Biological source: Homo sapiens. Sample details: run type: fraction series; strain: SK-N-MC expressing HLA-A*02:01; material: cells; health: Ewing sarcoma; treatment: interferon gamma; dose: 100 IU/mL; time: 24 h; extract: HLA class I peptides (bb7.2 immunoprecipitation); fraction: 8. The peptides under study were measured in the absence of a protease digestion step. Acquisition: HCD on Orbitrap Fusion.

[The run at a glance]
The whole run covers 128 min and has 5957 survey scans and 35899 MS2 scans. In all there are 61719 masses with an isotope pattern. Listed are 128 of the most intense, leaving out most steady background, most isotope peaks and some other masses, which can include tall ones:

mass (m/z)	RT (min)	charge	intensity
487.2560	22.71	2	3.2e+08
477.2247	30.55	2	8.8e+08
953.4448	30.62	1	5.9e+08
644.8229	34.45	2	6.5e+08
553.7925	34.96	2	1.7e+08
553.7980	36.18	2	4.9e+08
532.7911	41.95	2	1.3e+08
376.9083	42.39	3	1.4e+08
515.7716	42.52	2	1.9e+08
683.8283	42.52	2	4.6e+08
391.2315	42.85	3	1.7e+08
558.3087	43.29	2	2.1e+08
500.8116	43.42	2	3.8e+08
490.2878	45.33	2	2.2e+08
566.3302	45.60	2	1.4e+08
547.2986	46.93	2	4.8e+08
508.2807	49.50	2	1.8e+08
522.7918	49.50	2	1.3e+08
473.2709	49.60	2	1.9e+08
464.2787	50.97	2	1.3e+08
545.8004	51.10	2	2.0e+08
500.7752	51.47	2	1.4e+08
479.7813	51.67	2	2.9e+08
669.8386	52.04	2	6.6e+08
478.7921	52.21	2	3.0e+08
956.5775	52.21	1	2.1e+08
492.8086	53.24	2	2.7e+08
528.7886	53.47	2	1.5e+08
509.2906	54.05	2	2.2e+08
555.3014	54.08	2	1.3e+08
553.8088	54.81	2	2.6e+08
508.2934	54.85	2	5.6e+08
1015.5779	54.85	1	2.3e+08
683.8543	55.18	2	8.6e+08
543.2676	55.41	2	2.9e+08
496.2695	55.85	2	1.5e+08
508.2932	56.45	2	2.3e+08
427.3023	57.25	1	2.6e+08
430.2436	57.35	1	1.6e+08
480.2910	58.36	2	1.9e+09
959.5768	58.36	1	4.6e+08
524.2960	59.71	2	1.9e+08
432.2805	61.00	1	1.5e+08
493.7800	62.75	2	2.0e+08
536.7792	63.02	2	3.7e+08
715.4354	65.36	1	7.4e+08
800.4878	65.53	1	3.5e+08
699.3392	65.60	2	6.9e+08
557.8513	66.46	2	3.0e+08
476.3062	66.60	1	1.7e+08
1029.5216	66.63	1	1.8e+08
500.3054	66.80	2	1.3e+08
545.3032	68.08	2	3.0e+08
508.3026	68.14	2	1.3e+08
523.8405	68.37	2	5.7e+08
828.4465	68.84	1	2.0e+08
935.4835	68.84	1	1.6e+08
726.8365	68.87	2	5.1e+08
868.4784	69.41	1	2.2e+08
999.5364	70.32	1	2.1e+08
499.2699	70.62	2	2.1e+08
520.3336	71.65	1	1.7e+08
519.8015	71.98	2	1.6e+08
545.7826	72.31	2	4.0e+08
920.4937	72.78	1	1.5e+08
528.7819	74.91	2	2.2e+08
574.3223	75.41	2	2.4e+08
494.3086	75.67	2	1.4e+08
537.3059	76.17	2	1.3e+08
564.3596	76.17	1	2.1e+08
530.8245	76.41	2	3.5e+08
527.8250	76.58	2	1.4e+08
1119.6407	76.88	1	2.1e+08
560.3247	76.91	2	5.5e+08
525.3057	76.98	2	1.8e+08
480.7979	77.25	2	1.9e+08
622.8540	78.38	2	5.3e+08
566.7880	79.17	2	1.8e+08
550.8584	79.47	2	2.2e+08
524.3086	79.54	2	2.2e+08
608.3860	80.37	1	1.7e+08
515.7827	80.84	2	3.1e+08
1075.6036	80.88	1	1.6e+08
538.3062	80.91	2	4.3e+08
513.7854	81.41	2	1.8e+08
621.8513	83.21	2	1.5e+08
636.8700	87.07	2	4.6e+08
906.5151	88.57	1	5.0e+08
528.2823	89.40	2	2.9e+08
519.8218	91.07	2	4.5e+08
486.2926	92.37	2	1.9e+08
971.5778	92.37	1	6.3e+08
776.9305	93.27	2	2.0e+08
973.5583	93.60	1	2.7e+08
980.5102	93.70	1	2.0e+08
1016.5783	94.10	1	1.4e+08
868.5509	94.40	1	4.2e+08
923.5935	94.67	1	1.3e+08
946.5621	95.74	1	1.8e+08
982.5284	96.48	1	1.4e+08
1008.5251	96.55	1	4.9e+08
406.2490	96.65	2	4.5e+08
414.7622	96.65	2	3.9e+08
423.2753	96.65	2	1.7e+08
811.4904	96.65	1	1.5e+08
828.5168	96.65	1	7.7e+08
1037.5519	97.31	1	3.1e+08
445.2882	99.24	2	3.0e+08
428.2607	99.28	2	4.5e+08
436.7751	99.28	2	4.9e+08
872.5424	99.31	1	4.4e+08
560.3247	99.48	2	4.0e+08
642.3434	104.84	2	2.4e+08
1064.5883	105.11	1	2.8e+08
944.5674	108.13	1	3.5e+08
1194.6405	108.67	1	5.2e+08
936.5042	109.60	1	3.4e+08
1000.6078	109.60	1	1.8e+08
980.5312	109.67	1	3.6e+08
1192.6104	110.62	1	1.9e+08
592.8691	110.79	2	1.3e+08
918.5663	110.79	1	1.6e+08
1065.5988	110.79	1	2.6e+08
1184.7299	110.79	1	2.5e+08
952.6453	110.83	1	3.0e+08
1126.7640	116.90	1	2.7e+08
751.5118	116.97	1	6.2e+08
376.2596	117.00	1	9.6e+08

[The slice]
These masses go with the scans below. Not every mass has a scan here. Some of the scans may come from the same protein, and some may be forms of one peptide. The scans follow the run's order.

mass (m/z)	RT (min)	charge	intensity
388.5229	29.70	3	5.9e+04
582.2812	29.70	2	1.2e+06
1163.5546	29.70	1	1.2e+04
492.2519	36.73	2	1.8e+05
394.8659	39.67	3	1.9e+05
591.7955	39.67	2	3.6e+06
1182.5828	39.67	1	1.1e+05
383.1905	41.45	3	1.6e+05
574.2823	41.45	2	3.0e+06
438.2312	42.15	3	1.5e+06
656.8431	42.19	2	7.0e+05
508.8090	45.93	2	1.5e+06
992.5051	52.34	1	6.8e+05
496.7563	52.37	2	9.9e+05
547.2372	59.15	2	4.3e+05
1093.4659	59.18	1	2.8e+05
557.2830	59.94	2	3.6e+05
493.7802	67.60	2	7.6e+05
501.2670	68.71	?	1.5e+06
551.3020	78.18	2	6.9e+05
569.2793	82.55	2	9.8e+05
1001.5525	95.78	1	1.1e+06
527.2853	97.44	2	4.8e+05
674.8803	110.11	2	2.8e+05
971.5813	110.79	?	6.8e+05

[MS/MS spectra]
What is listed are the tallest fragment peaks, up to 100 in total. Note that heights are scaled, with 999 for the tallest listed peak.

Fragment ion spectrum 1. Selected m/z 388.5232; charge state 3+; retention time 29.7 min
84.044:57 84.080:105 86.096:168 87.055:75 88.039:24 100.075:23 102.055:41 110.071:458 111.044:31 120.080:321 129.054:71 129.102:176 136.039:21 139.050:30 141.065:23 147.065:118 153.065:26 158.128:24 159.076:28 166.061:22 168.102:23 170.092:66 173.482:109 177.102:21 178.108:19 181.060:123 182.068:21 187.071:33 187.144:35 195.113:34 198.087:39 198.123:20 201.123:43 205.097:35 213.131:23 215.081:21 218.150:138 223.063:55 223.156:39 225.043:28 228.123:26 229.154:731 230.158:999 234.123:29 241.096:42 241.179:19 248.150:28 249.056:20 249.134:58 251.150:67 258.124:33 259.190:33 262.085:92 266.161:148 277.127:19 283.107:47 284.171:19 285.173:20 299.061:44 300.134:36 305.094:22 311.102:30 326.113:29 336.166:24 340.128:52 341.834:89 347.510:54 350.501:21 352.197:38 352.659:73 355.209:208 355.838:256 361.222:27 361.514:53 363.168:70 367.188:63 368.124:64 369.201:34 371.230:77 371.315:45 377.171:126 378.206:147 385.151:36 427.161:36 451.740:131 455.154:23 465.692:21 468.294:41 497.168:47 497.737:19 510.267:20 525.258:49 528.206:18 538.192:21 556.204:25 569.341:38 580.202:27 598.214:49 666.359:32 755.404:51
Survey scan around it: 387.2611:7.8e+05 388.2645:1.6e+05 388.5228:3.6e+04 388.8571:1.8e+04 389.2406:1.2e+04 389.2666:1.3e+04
Fragment matches:
110.071 → immonium H
120.080 → immonium F
355.209 → y3+
86.096 → immonium L/I
378.206 → y7++
218.150 → y2+
451.740 → y8++
84.080 → immonium K-NH3
262.085 → b2+
87.055 → a1+
367.188 → precursor-CH4SO+++
84.044 → immonium E-H2O
755.404 → y7+
525.258 → y9++
201.123 → y2-NH3+
468.294 → y4+
102.055 → immonium E
198.087 → b2-CH4SO+
352.197 → internal-TLH
569.341 → y5+
369.201 → y7-H2O++
285.173 → y5++
178.108 → y3++
Possible peptides:
1) NM(+15.99)FGETLHKA	secure, 99%
Protein: Neurofibromin (NF1, P21359)

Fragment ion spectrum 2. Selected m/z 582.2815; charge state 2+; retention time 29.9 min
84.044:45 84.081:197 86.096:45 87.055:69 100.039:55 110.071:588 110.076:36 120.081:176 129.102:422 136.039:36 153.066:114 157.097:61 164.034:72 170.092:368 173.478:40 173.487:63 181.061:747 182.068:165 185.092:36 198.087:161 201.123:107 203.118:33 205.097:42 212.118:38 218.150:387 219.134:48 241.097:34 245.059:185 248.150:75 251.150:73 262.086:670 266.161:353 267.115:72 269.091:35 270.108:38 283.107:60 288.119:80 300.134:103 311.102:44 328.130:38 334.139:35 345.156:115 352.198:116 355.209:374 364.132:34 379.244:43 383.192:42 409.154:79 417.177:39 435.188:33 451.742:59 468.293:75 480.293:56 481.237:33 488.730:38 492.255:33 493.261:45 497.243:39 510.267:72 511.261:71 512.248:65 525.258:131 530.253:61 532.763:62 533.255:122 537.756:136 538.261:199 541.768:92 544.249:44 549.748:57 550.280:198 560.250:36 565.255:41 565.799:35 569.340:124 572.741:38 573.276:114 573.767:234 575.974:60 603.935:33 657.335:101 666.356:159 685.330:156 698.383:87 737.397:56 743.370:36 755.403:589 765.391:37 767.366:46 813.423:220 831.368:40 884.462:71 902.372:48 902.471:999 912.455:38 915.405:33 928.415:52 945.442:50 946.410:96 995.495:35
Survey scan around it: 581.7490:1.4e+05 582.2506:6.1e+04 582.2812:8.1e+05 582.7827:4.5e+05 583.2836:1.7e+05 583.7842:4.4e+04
The same neutral mass as scan 1, at another charge and at about the same time. Recurring here: scan 1's b2+, y2+, y3+, y4+, y5+, y7+, y8++ and y9++.
Fragment matches:
902.471 → y8+
262.086 → b2+
755.403 → y7+
110.071 → immonium H
218.150 → y2+
355.209 → y3+
266.161 → internal-HK
573.767 → precursor-NH3++
550.280 → precursor-CH4SO++
84.081 → immonium K-NH3
245.059 → b2-NH3+
120.081 → immonium F
198.087 → b2-CH4SO+
537.756 → b9++
525.258 → y9++
569.340 → y5+
352.198 → internal-TLH
345.156 → b3-CH4SO+
573.276 → precursor-H2O++
201.123 → y2-NH3+
946.410 → b8+
698.383 → y6+
288.119 → internal-GET
409.154 → b3+
468.293 → y4+
251.150 → internal-LH
884.462 → y8-H2O+
87.055 → a1+
451.742 → y8++
737.397 → y7-H2O+
480.293 → internal-TLHK
84.044 → immonium E-H2O
86.096 → immonium L/I
493.261 → y9-CH4SO++
379.244 → internal-LHK
205.097 → internal-FG
270.108 → internal-GET-H2O
334.139 → internal-FGE
481.237 → internal-ETLH
435.188 → internal-FGET
Possible peptides:
1) NM(+15.99)FGETLHKA	secure, 99%
Protein: Neurofibromin (NF1, P21359)

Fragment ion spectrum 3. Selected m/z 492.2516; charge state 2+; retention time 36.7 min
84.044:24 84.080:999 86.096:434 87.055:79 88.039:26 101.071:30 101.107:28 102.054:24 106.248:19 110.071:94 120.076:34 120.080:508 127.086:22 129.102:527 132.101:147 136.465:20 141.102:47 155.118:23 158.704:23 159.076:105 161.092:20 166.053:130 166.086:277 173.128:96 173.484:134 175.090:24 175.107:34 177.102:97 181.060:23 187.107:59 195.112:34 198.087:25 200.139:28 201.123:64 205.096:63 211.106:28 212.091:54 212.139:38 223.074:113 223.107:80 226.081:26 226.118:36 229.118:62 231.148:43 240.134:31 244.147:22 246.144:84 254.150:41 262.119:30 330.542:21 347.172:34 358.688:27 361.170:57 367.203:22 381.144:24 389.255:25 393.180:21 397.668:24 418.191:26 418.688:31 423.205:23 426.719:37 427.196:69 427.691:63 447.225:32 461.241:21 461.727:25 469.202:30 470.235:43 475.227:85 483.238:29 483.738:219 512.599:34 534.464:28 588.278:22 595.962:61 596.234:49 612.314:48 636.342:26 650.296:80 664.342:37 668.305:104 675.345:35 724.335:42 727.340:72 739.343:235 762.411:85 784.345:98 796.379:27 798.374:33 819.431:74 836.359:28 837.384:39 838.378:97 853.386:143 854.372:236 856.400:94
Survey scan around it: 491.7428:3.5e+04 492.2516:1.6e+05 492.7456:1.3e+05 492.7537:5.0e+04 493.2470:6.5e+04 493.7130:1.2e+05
Fragment matches:
84.080 → immonium K-NH3
120.080 → immonium F
166.086 → y1+
483.738 → precursor-NH3++
838.378 → y8-NH3+
223.107 → y2+
727.340 → y7+
427.196 → y4+
205.096 → y2-H2O+
612.314 → y6+
837.384 → y8-H2O+
240.134 → b2-NH3+
101.071 → immonium Q
101.107 → a1+
88.039 → immonium D
84.044 → immonium Q-NH3
Possible peptides:
1) KQDKGGFGF	probable, 90%
Protein: Eukaryotic translation initiation factor 4H (EIF4H, Q15056)
Another precursor seems to contribute: KM(+15.99)FSGTANL, 2+, precursor 492.75. Ions: y1+ 132.101, y2+ 246.144, b3+ 423.205, b6+ 668.305, b7+ 739.343, b8+ 853.386

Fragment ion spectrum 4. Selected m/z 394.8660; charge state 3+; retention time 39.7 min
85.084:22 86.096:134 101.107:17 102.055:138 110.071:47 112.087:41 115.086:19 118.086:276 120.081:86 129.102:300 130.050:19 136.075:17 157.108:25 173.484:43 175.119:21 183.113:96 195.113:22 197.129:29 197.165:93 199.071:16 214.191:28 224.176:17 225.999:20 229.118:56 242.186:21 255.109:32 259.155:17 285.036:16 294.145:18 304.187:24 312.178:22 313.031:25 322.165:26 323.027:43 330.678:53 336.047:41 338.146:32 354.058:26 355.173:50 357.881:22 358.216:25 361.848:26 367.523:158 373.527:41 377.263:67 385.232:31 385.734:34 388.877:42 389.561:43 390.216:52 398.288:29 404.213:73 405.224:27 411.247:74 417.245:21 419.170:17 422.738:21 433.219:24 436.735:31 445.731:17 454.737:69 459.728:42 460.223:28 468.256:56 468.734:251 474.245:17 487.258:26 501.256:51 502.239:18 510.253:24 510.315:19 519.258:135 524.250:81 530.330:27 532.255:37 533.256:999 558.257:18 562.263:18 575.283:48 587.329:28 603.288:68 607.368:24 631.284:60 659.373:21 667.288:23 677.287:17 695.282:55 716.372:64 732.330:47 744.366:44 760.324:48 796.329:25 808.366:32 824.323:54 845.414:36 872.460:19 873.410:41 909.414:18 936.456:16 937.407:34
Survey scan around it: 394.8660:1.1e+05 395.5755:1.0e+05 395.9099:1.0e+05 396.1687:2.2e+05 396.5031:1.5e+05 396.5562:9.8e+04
Fragment matches:
533.256 → b8++
118.086 → y1+
468.734 → b7++
102.055 → immonium E
86.096 → immonium L/I
120.081 → immonium F
524.250 → b8-H2O++
404.213 → b6++
229.118 → y2-H2O+
330.678 → b5++
459.728 → b7-H2O++
112.087 → immonium R-NH3
532.255 → internal-IM(+15.99)DR
460.223 → b7-NH3++
214.191 → a2+
322.165 → b5-NH3++
433.219 → internal-RFE
195.113 → b3++
242.186 → b2+
872.460 → b7-CH4SO+
562.263 → internal-RFEE
101.107 → a1+
224.176 → b2-H2O+
419.170 → internal-M(+15.99)DR
936.456 → b7+
Possible peptides:
1) KIM(+15.99)DRFEEV	secure, 99%
Protein: Transforming acidic coiled-coil-containing protein 3 (TACC3, Q9Y6A5)

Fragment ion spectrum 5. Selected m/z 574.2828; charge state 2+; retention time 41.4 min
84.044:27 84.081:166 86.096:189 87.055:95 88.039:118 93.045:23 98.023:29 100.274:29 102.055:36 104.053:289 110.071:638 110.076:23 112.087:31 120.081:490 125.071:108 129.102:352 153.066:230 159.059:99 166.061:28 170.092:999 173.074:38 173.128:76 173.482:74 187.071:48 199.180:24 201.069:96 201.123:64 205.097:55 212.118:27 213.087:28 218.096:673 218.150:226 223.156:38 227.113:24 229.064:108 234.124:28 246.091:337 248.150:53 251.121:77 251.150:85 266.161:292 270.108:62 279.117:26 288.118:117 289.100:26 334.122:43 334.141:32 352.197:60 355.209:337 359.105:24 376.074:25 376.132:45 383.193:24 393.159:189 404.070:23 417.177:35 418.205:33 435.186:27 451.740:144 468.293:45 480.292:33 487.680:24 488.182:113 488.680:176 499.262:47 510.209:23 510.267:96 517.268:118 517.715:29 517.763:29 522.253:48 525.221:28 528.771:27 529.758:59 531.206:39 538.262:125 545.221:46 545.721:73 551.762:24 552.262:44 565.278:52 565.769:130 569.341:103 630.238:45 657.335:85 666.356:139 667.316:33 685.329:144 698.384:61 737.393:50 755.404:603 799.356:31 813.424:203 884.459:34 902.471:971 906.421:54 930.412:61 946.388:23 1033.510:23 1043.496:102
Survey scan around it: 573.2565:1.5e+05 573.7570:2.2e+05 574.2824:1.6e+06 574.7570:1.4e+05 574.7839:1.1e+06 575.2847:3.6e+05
Relative to scan 1, the neutral mass is about 16.00 Da lighter. Shared peaks include scan 1's y2+, y3+, y4+, y5+, y7+ and y8++. Moved by the same mass: that scan's b2+ to 246.091.
Fragment matches:
902.471 → y8+
218.096 → a2+
110.071 → immonium H
755.404 → y7+
120.081 → immonium F
246.091 → b2+
355.209 → y3+
266.161 → internal-HK
104.053 → immonium M
218.150 → y2+
86.096 → immonium L/I
393.159 → b3+
84.081 → immonium K-NH3
451.740 → y8++
565.769 → precursor-NH3++
288.118 → internal-GET
229.064 → b2-NH3+
569.341 → y5+
87.055 → a1+
251.150 → internal-LH
251.121 → internal-MF-CO
201.123 → y2-NH3+
270.108 → internal-GET-H2O
698.384 → y6+
930.412 → b8+
352.197 → internal-TLH
529.758 → b9++
205.097 → internal-FG
565.278 → precursor-H2O++
737.393 → y7-H2O+
187.071 → internal-GE
376.132 → b3-NH3+
468.293 → y4+
223.156 → internal-LH-CO
102.055 → immonium E
884.459 → y8-H2O+
480.292 → internal-TLHK
334.141 → internal-FGE
435.186 → internal-FGET
84.044 → immonium E-H2O
279.117 → internal-MF
1033.510 → y9+
Possible peptides:
1) NMFGETLHKA	secure, 99%
Protein: Neurofibromin (NF1, P21359)

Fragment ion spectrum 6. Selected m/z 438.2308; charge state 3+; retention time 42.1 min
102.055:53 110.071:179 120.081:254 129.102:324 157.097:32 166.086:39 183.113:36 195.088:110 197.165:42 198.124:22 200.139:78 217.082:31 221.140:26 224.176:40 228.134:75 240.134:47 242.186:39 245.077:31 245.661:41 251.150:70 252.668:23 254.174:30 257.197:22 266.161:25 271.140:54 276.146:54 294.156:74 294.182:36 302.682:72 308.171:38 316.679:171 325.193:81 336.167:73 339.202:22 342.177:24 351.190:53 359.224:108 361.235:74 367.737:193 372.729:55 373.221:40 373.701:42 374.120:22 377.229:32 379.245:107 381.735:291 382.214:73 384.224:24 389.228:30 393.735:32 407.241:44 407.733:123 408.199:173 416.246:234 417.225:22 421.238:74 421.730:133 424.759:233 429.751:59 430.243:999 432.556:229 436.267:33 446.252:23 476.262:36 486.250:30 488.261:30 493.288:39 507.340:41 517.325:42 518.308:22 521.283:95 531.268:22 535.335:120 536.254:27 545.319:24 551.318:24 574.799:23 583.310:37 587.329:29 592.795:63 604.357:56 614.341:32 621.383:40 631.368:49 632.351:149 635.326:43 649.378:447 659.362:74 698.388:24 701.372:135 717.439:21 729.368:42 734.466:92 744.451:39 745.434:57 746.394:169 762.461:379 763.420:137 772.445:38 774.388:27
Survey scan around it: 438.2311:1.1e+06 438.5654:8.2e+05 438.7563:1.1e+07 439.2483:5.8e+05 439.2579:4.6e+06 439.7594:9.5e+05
Fragment matches:
120.081 → immonium F
432.556 → precursor-NH3+++
592.795 → y9++
102.055 → immonium E
224.176 → b2-H2O+
166.086 → y1+
242.186 → b2+
294.182 → y2+
536.254 → y8++
551.318 → y4+
698.388 → y5+
339.202 → b3-H2O+
Possible peptides:
1) KLDEEFEKKF	probable, 90%
Protein: HMG box transcription factor BBX (BBX, Q8WY36)

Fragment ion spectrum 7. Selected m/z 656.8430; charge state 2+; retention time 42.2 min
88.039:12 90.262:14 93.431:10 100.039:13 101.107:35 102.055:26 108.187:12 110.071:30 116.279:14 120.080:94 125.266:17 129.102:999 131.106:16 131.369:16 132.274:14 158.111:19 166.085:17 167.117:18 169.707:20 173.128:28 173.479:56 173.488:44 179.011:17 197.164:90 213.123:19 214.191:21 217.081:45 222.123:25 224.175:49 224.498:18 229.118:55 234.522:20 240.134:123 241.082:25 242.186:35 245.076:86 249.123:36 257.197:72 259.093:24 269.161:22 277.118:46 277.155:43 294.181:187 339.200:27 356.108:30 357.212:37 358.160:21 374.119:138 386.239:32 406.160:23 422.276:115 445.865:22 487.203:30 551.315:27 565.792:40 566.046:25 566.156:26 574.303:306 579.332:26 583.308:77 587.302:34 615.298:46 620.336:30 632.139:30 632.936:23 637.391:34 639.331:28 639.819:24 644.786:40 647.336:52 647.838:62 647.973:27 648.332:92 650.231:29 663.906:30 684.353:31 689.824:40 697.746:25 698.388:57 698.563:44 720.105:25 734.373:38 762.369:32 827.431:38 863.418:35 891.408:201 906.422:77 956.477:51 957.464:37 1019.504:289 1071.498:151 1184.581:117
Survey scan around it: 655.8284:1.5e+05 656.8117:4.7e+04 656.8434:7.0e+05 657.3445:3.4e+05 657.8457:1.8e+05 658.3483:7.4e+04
The same neutral mass as scan 6, in a different charge state and at about the same time. Recurring here: that scan's b2+, y1+, y2+, y4+ and y5+.
Fragment matches:
574.303 → b9++
1019.504 → b8+
891.408 → b7+
294.181 → y2+
1071.498 → y8+
374.119 → internal-DEE
1184.581 → y9+
422.276 → y3+
120.080 → immonium F
648.332 → precursor-NH3++
647.838 → precursor-H2O++
698.388 → y5+
956.477 → y7+
224.175 → b2-H2O+
615.298 → b5+
277.155 → y2-NH3+
565.792 → b9-NH3++
734.373 → a6+
827.431 → y6+
357.212 → b3+
863.418 → a7+
242.186 → b2+
101.107 → a1+
587.302 → a5+
386.239 → internal-EKK
762.369 → b6+
487.203 → internal-LDEE
356.108 → internal-DEE-H2O
339.200 → b3-H2O+
551.315 → y4+
102.055 → immonium E
406.160 → internal-EEF
214.191 → a2+
358.160 → internal-LDE
166.085 → y1+
88.039 → immonium D
Possible peptides:
1) KLDEEFEKKF	secure, 99%
Protein: HMG box transcription factor BBX (BBX, Q8WY36)

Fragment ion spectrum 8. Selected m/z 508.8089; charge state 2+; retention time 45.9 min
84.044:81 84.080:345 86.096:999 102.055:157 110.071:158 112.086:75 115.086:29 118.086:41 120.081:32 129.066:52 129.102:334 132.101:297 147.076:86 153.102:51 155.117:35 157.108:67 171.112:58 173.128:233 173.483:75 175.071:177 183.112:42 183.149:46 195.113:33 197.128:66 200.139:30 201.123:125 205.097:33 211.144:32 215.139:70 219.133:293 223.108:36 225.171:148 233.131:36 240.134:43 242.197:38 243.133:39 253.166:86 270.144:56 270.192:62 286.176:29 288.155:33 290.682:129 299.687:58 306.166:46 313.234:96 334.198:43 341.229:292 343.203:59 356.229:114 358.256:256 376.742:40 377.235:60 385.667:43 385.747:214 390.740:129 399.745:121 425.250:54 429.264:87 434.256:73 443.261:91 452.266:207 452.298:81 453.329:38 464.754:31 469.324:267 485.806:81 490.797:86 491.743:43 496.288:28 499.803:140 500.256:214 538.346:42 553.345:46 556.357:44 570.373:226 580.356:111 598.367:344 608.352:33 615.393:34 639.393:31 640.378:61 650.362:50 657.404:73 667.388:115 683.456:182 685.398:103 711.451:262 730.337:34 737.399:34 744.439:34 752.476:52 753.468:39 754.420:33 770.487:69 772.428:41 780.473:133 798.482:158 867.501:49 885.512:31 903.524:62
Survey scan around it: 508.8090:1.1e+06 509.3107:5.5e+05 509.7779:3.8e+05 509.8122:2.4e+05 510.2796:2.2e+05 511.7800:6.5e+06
Fragment matches:
86.096 → immonium L/I
84.080 → immonium K-NH3
598.367 → b5+
132.101 → y1+
219.133 → y2+
341.229 → b3+
469.324 → b4+
711.451 → b6+
570.373 → a5+
683.456 → a6+
175.071 → internal-SS
798.482 → b7+
102.055 → immonium E
499.803 → precursor-H2O++
780.473 → b7-H2O+
290.682 → b5-H2O++
390.740 → b7-H2O++
201.123 → y2-H2O+
399.745 → b7++
356.229 → b6++
580.356 → b5-H2O+
313.234 → a3+
443.261 → b8++
253.166 → b2-NH3+
147.076 → internal-SS-CO
84.044 → immonium E-H2O
452.298 → b4-NH3+
112.086 → immonium R-NH3
434.256 → b8-H2O++
215.139 → internal-EL-CO
770.487 → a7+
270.192 → b2+
299.687 → b5++
867.501 → b8-H2O+
306.166 → y3+
243.133 → internal-EL
242.197 → a2+
288.155 → y3-H2O+
885.512 → b8+
200.139 → internal-AK
Possible peptides:
1) RLAKELSSL	probable, 95%
Protein: Meiotic nuclear division protein 1 homolog (MND1, Q9BWT6)

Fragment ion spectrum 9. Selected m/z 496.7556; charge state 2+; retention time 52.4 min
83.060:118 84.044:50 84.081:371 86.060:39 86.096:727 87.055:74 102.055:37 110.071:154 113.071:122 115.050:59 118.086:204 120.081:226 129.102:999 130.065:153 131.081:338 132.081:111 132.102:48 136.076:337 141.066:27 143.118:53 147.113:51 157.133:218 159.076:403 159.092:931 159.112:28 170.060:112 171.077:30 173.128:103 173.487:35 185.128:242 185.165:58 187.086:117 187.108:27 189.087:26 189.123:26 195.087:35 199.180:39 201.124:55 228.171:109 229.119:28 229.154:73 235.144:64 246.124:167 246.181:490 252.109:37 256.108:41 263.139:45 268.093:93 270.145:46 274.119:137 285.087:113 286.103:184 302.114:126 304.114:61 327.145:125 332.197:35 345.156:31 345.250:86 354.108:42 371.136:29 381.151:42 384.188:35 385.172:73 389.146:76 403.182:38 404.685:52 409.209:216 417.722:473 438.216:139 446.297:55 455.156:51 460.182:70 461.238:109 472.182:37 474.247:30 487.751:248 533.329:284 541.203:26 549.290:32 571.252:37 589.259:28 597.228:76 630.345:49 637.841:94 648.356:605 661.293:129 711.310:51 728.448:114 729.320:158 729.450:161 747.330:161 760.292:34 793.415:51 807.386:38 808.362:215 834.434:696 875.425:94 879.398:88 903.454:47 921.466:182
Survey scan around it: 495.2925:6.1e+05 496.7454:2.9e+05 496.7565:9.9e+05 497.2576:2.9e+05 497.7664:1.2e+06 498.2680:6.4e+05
Fragment matches:
159.092 → immonium W
834.434 → y7+
648.356 → y6+
246.181 → y2+
417.722 → y7++
159.076 → b2+
84.081 → immonium K-NH3
131.081 → a2+
533.329 → y5+
487.751 → precursor-H2O++
409.209 → y7-NH3++
118.086 → y1+
286.103 → internal-DST-H2O
921.466 → y8+
246.124 → internal-SW-CO
747.330 → b7+
729.320 → b7-H2O+
438.216 → b8++
274.119 → internal-SW
302.114 → internal-WD
327.145 → b3-H2O+
228.171 → y2-H2O+
461.238 → y8++
173.128 → internal-TV-CO
875.425 → b8+
345.250 → y3+
389.146 → internal-SWD
229.154 → y2-NH3+
460.182 → b4+
304.114 → internal-DST
201.124 → internal-TV
446.297 → y4+
630.345 → y6-H2O+
903.454 → y8-H2O+
256.108 → internal-SW-H2O
403.182 → internal-DSTV
345.156 → b3+
171.077 → internal-ST-H2O
371.136 → internal-SWD-H2O
141.066 → b2-H2O+
189.087 → internal-ST
Possible peptides:
1) ASWDSTVKV	secure, 99%
Protein: Protein FAN (NSMAF, Q92636)

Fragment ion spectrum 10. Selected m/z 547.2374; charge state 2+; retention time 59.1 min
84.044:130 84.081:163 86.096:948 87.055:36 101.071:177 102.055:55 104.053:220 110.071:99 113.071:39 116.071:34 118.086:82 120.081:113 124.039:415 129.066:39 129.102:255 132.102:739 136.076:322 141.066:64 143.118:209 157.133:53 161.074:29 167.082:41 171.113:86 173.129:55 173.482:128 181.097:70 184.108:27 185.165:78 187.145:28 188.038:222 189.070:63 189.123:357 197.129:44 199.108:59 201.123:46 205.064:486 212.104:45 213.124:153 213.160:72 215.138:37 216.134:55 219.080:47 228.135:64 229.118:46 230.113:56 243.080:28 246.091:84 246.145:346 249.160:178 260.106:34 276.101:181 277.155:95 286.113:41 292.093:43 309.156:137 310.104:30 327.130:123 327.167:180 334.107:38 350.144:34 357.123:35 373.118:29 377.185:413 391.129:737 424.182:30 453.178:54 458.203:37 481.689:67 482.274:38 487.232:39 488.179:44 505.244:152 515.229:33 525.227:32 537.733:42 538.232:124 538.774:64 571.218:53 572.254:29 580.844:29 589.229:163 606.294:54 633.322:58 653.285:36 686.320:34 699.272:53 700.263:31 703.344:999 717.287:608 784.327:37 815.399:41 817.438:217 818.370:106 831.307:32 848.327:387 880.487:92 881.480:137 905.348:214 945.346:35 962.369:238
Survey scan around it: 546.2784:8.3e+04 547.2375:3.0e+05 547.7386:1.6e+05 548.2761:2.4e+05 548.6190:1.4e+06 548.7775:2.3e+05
Fragment matches:
703.344 → y7+
86.096 → immonium L/I
132.102 → y1+
391.129 → b4+
717.287 → b7+
205.064 → b2+
377.185 → y4+
848.327 → b8+
189.123 → y2+
246.145 → y3+
962.369 → b10+
104.053 → immonium M
905.348 → b9+
276.101 → b3+
327.167 → internal-PTQ
101.071 → immonium Q
589.229 → b6+
505.244 → y5+
309.156 → internal-PTQ-H2O
84.044 → immonium Q-NH3
538.232 → precursor-H2O++
327.130 → b4-CH4SO+
818.370 → y8+
171.113 → y2-H2O+
246.091 → internal-MGG
181.097 → internal-PT-H2O
228.135 → y3-H2O+
141.066 → b2-CH4SO+
189.070 → internal-MG
199.108 → internal-PT
230.113 → internal-TQ
606.294 → y6+
699.272 → b7-H2O+
571.218 → b6-H2O+
219.080 → internal-M(+15.99)A
212.104 → b3-CH4SO+
488.179 → b5+
334.107 → internal-M(+15.99)AD
784.327 → b8-CH4SO+
458.203 → internal-PTQM
653.285 → b7-CH4SO+
945.346 → b10-NH3+
260.106 → internal-QM
686.320 → y7-NH3+
515.229 → internal-PTQMG
831.307 → b8-NH3+
525.227 → b6-CH4SO+
700.263 → b7-NH3+
424.182 → b5-CH4SO+
161.074 → internal-MG-CO
373.118 → b4-H2O+
572.254 → internal-PTQMGG
Possible peptides:
1) GM(+15.99)ADPTQMGGL	secure, 99%
Protein: HMG box transcription factor BBX (BBX, Q8WY36)

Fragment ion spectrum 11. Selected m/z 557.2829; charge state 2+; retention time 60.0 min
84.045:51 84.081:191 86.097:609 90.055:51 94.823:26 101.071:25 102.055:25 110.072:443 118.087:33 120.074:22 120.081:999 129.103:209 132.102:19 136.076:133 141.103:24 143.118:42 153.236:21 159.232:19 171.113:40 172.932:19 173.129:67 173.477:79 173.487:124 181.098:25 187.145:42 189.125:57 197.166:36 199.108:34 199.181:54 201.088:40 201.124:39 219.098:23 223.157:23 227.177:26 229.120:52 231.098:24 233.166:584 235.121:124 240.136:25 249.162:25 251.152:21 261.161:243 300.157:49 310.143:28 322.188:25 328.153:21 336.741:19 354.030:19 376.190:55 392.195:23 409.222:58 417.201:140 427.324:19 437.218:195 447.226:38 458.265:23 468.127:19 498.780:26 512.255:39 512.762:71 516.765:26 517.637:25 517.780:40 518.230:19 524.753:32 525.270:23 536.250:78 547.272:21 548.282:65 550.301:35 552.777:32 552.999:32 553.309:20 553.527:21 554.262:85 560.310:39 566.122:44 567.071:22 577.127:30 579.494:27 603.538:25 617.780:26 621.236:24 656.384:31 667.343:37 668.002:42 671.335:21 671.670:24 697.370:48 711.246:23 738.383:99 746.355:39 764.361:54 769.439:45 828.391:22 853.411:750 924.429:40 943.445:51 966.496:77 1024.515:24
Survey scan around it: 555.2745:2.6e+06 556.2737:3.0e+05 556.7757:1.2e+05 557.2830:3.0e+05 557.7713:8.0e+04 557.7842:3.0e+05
Fragment matches:
120.081 → immonium F
853.411 → y8+
86.097 → immonium L/I
233.166 → a2+
110.072 → immonium H
261.161 → b2+
437.218 → internal-DAIH
417.201 → y4+
235.121 → internal-HP
738.383 → y7+
554.262 → y5+
536.250 → y5-H2O+
966.496 → y9+
512.762 → b9++
548.282 → precursor-H2O++
376.190 → b3+
229.120 → internal-LD
90.055 → y1+
84.045 → immonium E-H2O
300.157 → internal-LDA
697.370 → b6+
171.113 → internal-PT-CO
201.088 → y2-H2O+
560.310 → b5+
201.124 → internal-LD-CO
447.226 → b4+
667.343 → y6+
199.108 → internal-PT
310.143 → internal-PTE-H2O
181.098 → internal-PT-H2O
322.188 → internal-AIH
102.055 → immonium E
231.098 → internal-TE
1024.515 → b9+
223.157 → internal-IH-CO
219.098 → y2+
251.152 → internal-IH
328.153 → internal-PTE
Possible peptides:
1) FLDAIHPTEA	secure, 99%
Protein: HMG box transcription factor BBX (BBX, Q8WY36)

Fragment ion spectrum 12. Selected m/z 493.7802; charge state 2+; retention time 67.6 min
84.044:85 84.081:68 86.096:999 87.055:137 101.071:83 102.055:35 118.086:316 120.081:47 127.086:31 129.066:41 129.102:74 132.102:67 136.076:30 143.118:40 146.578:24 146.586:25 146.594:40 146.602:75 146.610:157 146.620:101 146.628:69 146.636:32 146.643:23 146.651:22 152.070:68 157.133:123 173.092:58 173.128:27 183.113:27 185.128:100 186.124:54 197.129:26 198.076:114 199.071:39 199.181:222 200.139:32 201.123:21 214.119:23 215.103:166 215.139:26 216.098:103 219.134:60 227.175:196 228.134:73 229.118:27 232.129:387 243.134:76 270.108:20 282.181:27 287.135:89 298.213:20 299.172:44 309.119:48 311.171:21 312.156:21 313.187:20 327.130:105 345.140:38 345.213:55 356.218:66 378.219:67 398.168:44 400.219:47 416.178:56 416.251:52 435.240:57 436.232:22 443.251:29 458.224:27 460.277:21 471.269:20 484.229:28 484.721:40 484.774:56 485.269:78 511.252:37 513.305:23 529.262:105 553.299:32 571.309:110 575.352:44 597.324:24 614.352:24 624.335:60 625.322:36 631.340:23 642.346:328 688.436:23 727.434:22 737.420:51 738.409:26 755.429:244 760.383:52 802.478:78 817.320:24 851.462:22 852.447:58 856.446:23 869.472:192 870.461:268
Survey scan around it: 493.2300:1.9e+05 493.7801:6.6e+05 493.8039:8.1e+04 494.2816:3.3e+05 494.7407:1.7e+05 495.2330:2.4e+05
Fragment matches:
86.096 → immonium L/I
232.129 → y2+
642.346 → b6+
118.086 → y1+
755.429 → b7+
199.181 → a2+
227.175 → b2+
869.472 → b8+
215.103 → y2-NH3+
87.055 → immonium N
157.133 → internal-AL-CO
571.309 → b5+
327.130 → internal-ESQ-H2O
216.098 → internal-SQ
185.128 → internal-AL
287.135 → internal-SQA
84.044 → immonium E-H2O
101.071 → immonium Q
485.269 → precursor-NH3++
243.134 → internal-LE
228.134 → internal-LN
356.218 → b3+
624.335 → b6-H2O+
852.447 → b8-NH3+
416.178 → internal-ESQA
484.774 → precursor-H2O++
345.213 → y3+
416.251 → y4+
760.383 → y7+
737.420 → b7-H2O+
400.219 → internal-SQAL
299.172 → internal-ALN
345.140 → internal-ESQ
625.322 → b6-NH3+
102.055 → immonium E
200.139 → internal-LN-CO
553.299 → b5-H2O+
443.251 → b4+
458.224 → internal-LESQ
215.139 → internal-LE-CO
738.409 → b7-NH3+
614.352 → a6+
214.119 → y2-H2O+
856.446 → y8-NH3+
631.340 → y6+
727.434 → a7+
851.462 → b8-H2O+
313.187 → internal-QAL
Possible peptides:
1) ILESQALNV	secure, 99%
Protein: Zinc finger protein 148 (ZNF148, Q9UQR1)

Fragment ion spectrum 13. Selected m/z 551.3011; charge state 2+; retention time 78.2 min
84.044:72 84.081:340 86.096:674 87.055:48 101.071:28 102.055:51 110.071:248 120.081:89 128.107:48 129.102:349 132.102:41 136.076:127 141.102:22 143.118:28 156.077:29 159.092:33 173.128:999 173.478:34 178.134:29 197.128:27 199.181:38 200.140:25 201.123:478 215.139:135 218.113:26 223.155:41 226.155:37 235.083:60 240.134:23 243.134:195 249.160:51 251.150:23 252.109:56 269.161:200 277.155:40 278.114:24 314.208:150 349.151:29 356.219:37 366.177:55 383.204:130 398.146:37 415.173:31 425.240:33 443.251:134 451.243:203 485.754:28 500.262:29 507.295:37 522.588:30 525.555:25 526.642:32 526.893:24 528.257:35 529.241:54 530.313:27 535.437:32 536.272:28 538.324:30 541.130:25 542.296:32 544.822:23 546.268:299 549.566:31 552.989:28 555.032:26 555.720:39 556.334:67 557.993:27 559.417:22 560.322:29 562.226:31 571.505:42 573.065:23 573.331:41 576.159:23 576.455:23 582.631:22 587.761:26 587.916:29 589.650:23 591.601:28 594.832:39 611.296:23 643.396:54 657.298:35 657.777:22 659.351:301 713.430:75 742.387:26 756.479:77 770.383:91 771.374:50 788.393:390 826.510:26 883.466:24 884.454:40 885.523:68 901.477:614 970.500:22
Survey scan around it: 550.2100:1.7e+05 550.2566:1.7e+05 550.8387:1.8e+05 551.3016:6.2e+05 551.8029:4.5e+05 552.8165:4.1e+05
Fragment matches:
173.128 → a2+
86.096 → immonium L/I
901.477 → y7+
201.123 → b2+
788.393 → y6+
659.351 → y5+
546.268 → y4+
110.071 → immonium H
451.243 → y7++
269.161 → y2+
243.134 → internal-LE
314.208 → b3+
215.139 → internal-LE-CO
443.251 → b4+
383.204 → y3+
136.076 → immonium Y
770.383 → y6-H2O+
84.044 → immonium E-H2O
556.334 → b5+
252.109 → internal-NH
366.177 → y3-NH3+
529.241 → y4-NH3+
249.160 → internal-IY-CO
102.055 → immonium E
771.374 → y6-NH3+
87.055 → immonium N
132.102 → y1+
277.155 → internal-IY
884.454 → y7-NH3+
356.219 → internal-ILE
528.257 → y4-H2O+
425.240 → b4-H2O+
542.296 → precursor-H2O++
415.173 → internal-YNH
538.324 → b5-H2O+
485.754 → b8++
883.466 → y7-H2O+
278.114 → internal-YN
251.150 → y2-H2O+
970.500 → b8+
Possible peptides:
1) SILEIYNHI	secure, 99%
Protein: Beta-alanine-activating enzyme (AASDH, Q4L235)

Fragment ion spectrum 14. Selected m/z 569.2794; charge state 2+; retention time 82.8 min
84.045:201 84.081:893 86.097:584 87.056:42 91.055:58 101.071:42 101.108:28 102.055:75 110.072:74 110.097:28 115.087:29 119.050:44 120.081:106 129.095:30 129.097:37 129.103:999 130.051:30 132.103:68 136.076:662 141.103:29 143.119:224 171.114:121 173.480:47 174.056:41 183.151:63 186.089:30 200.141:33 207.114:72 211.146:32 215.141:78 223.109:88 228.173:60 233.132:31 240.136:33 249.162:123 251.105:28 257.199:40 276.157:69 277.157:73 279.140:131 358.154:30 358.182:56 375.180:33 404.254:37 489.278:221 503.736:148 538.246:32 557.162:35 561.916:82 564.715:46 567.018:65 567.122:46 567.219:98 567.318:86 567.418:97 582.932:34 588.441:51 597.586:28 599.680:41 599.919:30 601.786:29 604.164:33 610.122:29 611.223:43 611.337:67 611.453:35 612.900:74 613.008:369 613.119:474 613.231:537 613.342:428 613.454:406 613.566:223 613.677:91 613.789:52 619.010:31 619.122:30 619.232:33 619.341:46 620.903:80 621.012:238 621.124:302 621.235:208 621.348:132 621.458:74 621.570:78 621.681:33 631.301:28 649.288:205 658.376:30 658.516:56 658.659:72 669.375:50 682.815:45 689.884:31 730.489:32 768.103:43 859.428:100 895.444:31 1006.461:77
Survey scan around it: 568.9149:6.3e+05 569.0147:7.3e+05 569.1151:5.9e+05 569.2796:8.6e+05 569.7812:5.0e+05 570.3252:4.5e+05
Fragment matches:
136.076 → immonium Y
86.097 → immonium L/I
489.278 → y4+
649.288 → b5+
84.045 → immonium E-H2O
279.140 → y2+
249.162 → a2+
859.428 → b7+
215.141 → y2-CH4SO+
1006.461 → b8+
102.055 → immonium E
277.157 → b2+
132.103 → y1+
87.056 → immonium N
Possible peptides:
1) YLENEPLM(+15.99)L	secure, 99%
Protein: Nuclear factor of activated T-cells, cytoplasmic 1 (NFATC1, O95644)

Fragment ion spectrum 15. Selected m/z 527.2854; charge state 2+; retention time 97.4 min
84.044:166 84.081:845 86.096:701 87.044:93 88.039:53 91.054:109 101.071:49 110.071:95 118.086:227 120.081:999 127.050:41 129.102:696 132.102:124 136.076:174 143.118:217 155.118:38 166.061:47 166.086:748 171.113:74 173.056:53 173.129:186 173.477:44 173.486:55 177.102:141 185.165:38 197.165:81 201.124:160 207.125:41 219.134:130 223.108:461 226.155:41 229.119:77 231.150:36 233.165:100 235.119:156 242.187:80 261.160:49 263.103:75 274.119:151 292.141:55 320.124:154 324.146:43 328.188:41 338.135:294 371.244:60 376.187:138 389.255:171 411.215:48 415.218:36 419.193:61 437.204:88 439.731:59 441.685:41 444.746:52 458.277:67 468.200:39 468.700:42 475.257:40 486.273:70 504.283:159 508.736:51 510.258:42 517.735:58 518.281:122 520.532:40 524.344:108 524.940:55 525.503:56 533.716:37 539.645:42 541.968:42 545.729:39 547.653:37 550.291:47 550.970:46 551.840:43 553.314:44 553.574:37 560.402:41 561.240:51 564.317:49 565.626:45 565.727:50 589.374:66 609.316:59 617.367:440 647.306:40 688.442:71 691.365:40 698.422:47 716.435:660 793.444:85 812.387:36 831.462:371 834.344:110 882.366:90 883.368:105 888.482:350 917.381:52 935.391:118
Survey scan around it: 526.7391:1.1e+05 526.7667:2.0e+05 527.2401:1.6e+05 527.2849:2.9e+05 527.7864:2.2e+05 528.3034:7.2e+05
Fragment matches:
120.081 → immonium F
84.081 → immonium K-NH3
166.086 → y1+
86.096 → immonium L/I
716.435 → b6+
223.108 → y2+
617.367 → b5+
831.462 → b7+
888.482 → b8+
338.135 → y3+
389.255 → b3+
201.124 → internal-DL-CO
504.283 → b4+
320.124 → y3-H2O+
376.187 → internal-LFD
518.281 → precursor-H2O++
233.165 → internal-LF-CO
437.204 → y4+
242.187 → b2+
229.119 → internal-DL
263.103 → internal-FD
688.442 → a6+
486.273 → b4-H2O+
589.374 → a5+
419.193 → y4-H2O+
371.244 → b3-H2O+
173.056 → internal-DG
88.039 → immonium D
444.746 → b8++
261.160 → internal-LF
698.422 → b6-H2O+
550.291 → y5+
328.188 → internal-DLV
647.306 → y6-H2O+
475.257 → internal-FDLV
812.387 → y7+
Possible peptides:
1) KLFDLVDGF	secure, 99%
Protein: Neurofibromin (NF1, P21359)

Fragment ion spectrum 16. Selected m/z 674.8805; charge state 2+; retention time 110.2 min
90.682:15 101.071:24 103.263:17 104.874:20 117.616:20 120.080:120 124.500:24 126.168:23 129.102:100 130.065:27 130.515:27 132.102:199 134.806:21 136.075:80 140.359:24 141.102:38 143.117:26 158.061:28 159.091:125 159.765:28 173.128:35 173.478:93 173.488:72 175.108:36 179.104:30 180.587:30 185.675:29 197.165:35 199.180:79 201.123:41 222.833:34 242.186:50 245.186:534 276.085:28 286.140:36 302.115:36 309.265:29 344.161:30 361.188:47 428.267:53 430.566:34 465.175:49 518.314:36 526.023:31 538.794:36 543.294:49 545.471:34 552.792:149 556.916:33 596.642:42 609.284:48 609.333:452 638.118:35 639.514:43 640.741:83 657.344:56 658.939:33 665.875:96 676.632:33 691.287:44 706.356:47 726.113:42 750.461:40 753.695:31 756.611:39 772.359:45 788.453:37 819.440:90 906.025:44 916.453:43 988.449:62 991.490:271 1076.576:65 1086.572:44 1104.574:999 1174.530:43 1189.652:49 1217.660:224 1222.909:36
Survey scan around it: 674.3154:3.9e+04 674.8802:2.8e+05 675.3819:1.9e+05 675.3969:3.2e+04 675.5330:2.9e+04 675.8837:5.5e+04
Fragment matches:
1104.574 → b9+
245.186 → y2+
609.333 → b10++
991.490 → b8+
1217.660 → b10+
132.102 → y1+
552.792 → b9++
159.091 → immonium W
665.875 → precursor-H2O++
819.440 → b6+
136.075 → immonium Y
1076.576 → a9+
428.267 → b3+
242.186 → b2+
543.294 → b4+
465.175 → internal-WDY
706.356 → b5+
1086.572 → b9-H2O+
916.453 → b7-H2O+
788.453 → y7-H2O+
302.115 → internal-WD
286.140 → internal-IDG
Possible peptides:
1) KLWDYIDGILI	secure, 99%
Protein: WD repeat-containing protein 75 (WDR75, Q8IWA0)

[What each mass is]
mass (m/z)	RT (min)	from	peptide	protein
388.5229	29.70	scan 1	NM(+15.99)FGETLHKA	NF1
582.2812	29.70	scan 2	NM(+15.99)FGETLHKA	NF1
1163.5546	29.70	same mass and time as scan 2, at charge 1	NM(+15.99)FGETLHKA	NF1
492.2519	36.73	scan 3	KQDKGGFGF	EIF4H
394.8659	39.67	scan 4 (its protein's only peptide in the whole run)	KIM(+15.99)DRFEEV	TACC3 (rests on one peptide)
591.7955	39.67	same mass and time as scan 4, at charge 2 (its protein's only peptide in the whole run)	KIM(+15.99)DRFEEV	TACC3 (rests on one peptide)
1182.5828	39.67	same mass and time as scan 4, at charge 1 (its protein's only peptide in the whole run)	KIM(+15.99)DRFEEV	TACC3 (rests on one peptide)
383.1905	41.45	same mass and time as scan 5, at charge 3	NMFGETLHKA	NF1
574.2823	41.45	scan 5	NMFGETLHKA	NF1
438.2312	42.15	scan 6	KLDEEFEKKF	BBX
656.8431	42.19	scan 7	KLDEEFEKKF	BBX
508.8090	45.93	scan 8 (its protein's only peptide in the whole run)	RLAKELSSL	MND1 (rests on one peptide)
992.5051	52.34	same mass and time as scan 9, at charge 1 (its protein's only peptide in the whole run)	ASWDSTVKV	NSMAF (rests on one peptide)
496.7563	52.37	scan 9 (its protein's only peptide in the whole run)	ASWDSTVKV	NSMAF (rests on one peptide)
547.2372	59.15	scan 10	GM(+15.99)ADPTQMGGL	BBX
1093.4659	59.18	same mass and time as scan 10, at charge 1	GM(+15.99)ADPTQMGGL	BBX
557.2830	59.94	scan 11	FLDAIHPTEA	BBX
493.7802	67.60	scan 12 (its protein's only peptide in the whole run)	ILESQALNV	ZNF148 (rests on one peptide)
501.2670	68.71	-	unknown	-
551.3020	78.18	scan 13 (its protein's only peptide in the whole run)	SILEIYNHI	AASDH (rests on one peptide)
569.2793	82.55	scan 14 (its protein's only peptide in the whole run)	YLENEPLM(+15.99)L	NFATC1 (rests on one peptide)
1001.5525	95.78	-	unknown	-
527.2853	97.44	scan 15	KLFDLVDGF	NF1
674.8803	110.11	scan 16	KLWDYIDGILI	WDR75
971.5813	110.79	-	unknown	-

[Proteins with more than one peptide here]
- Scans 1, 2, 5 and 15: 2 peptides of Neurofibromin (NF1, P21359). These scans cover residues 248-256 and 441-450 of its 2839 residues.
- Scans 6, 7, 10 and 11: 3 peptides of HMG box transcription factor BBX (BBX, Q8WY36). These scans cover residues 198-208, 688-697 and 776-785 of its 941 residues.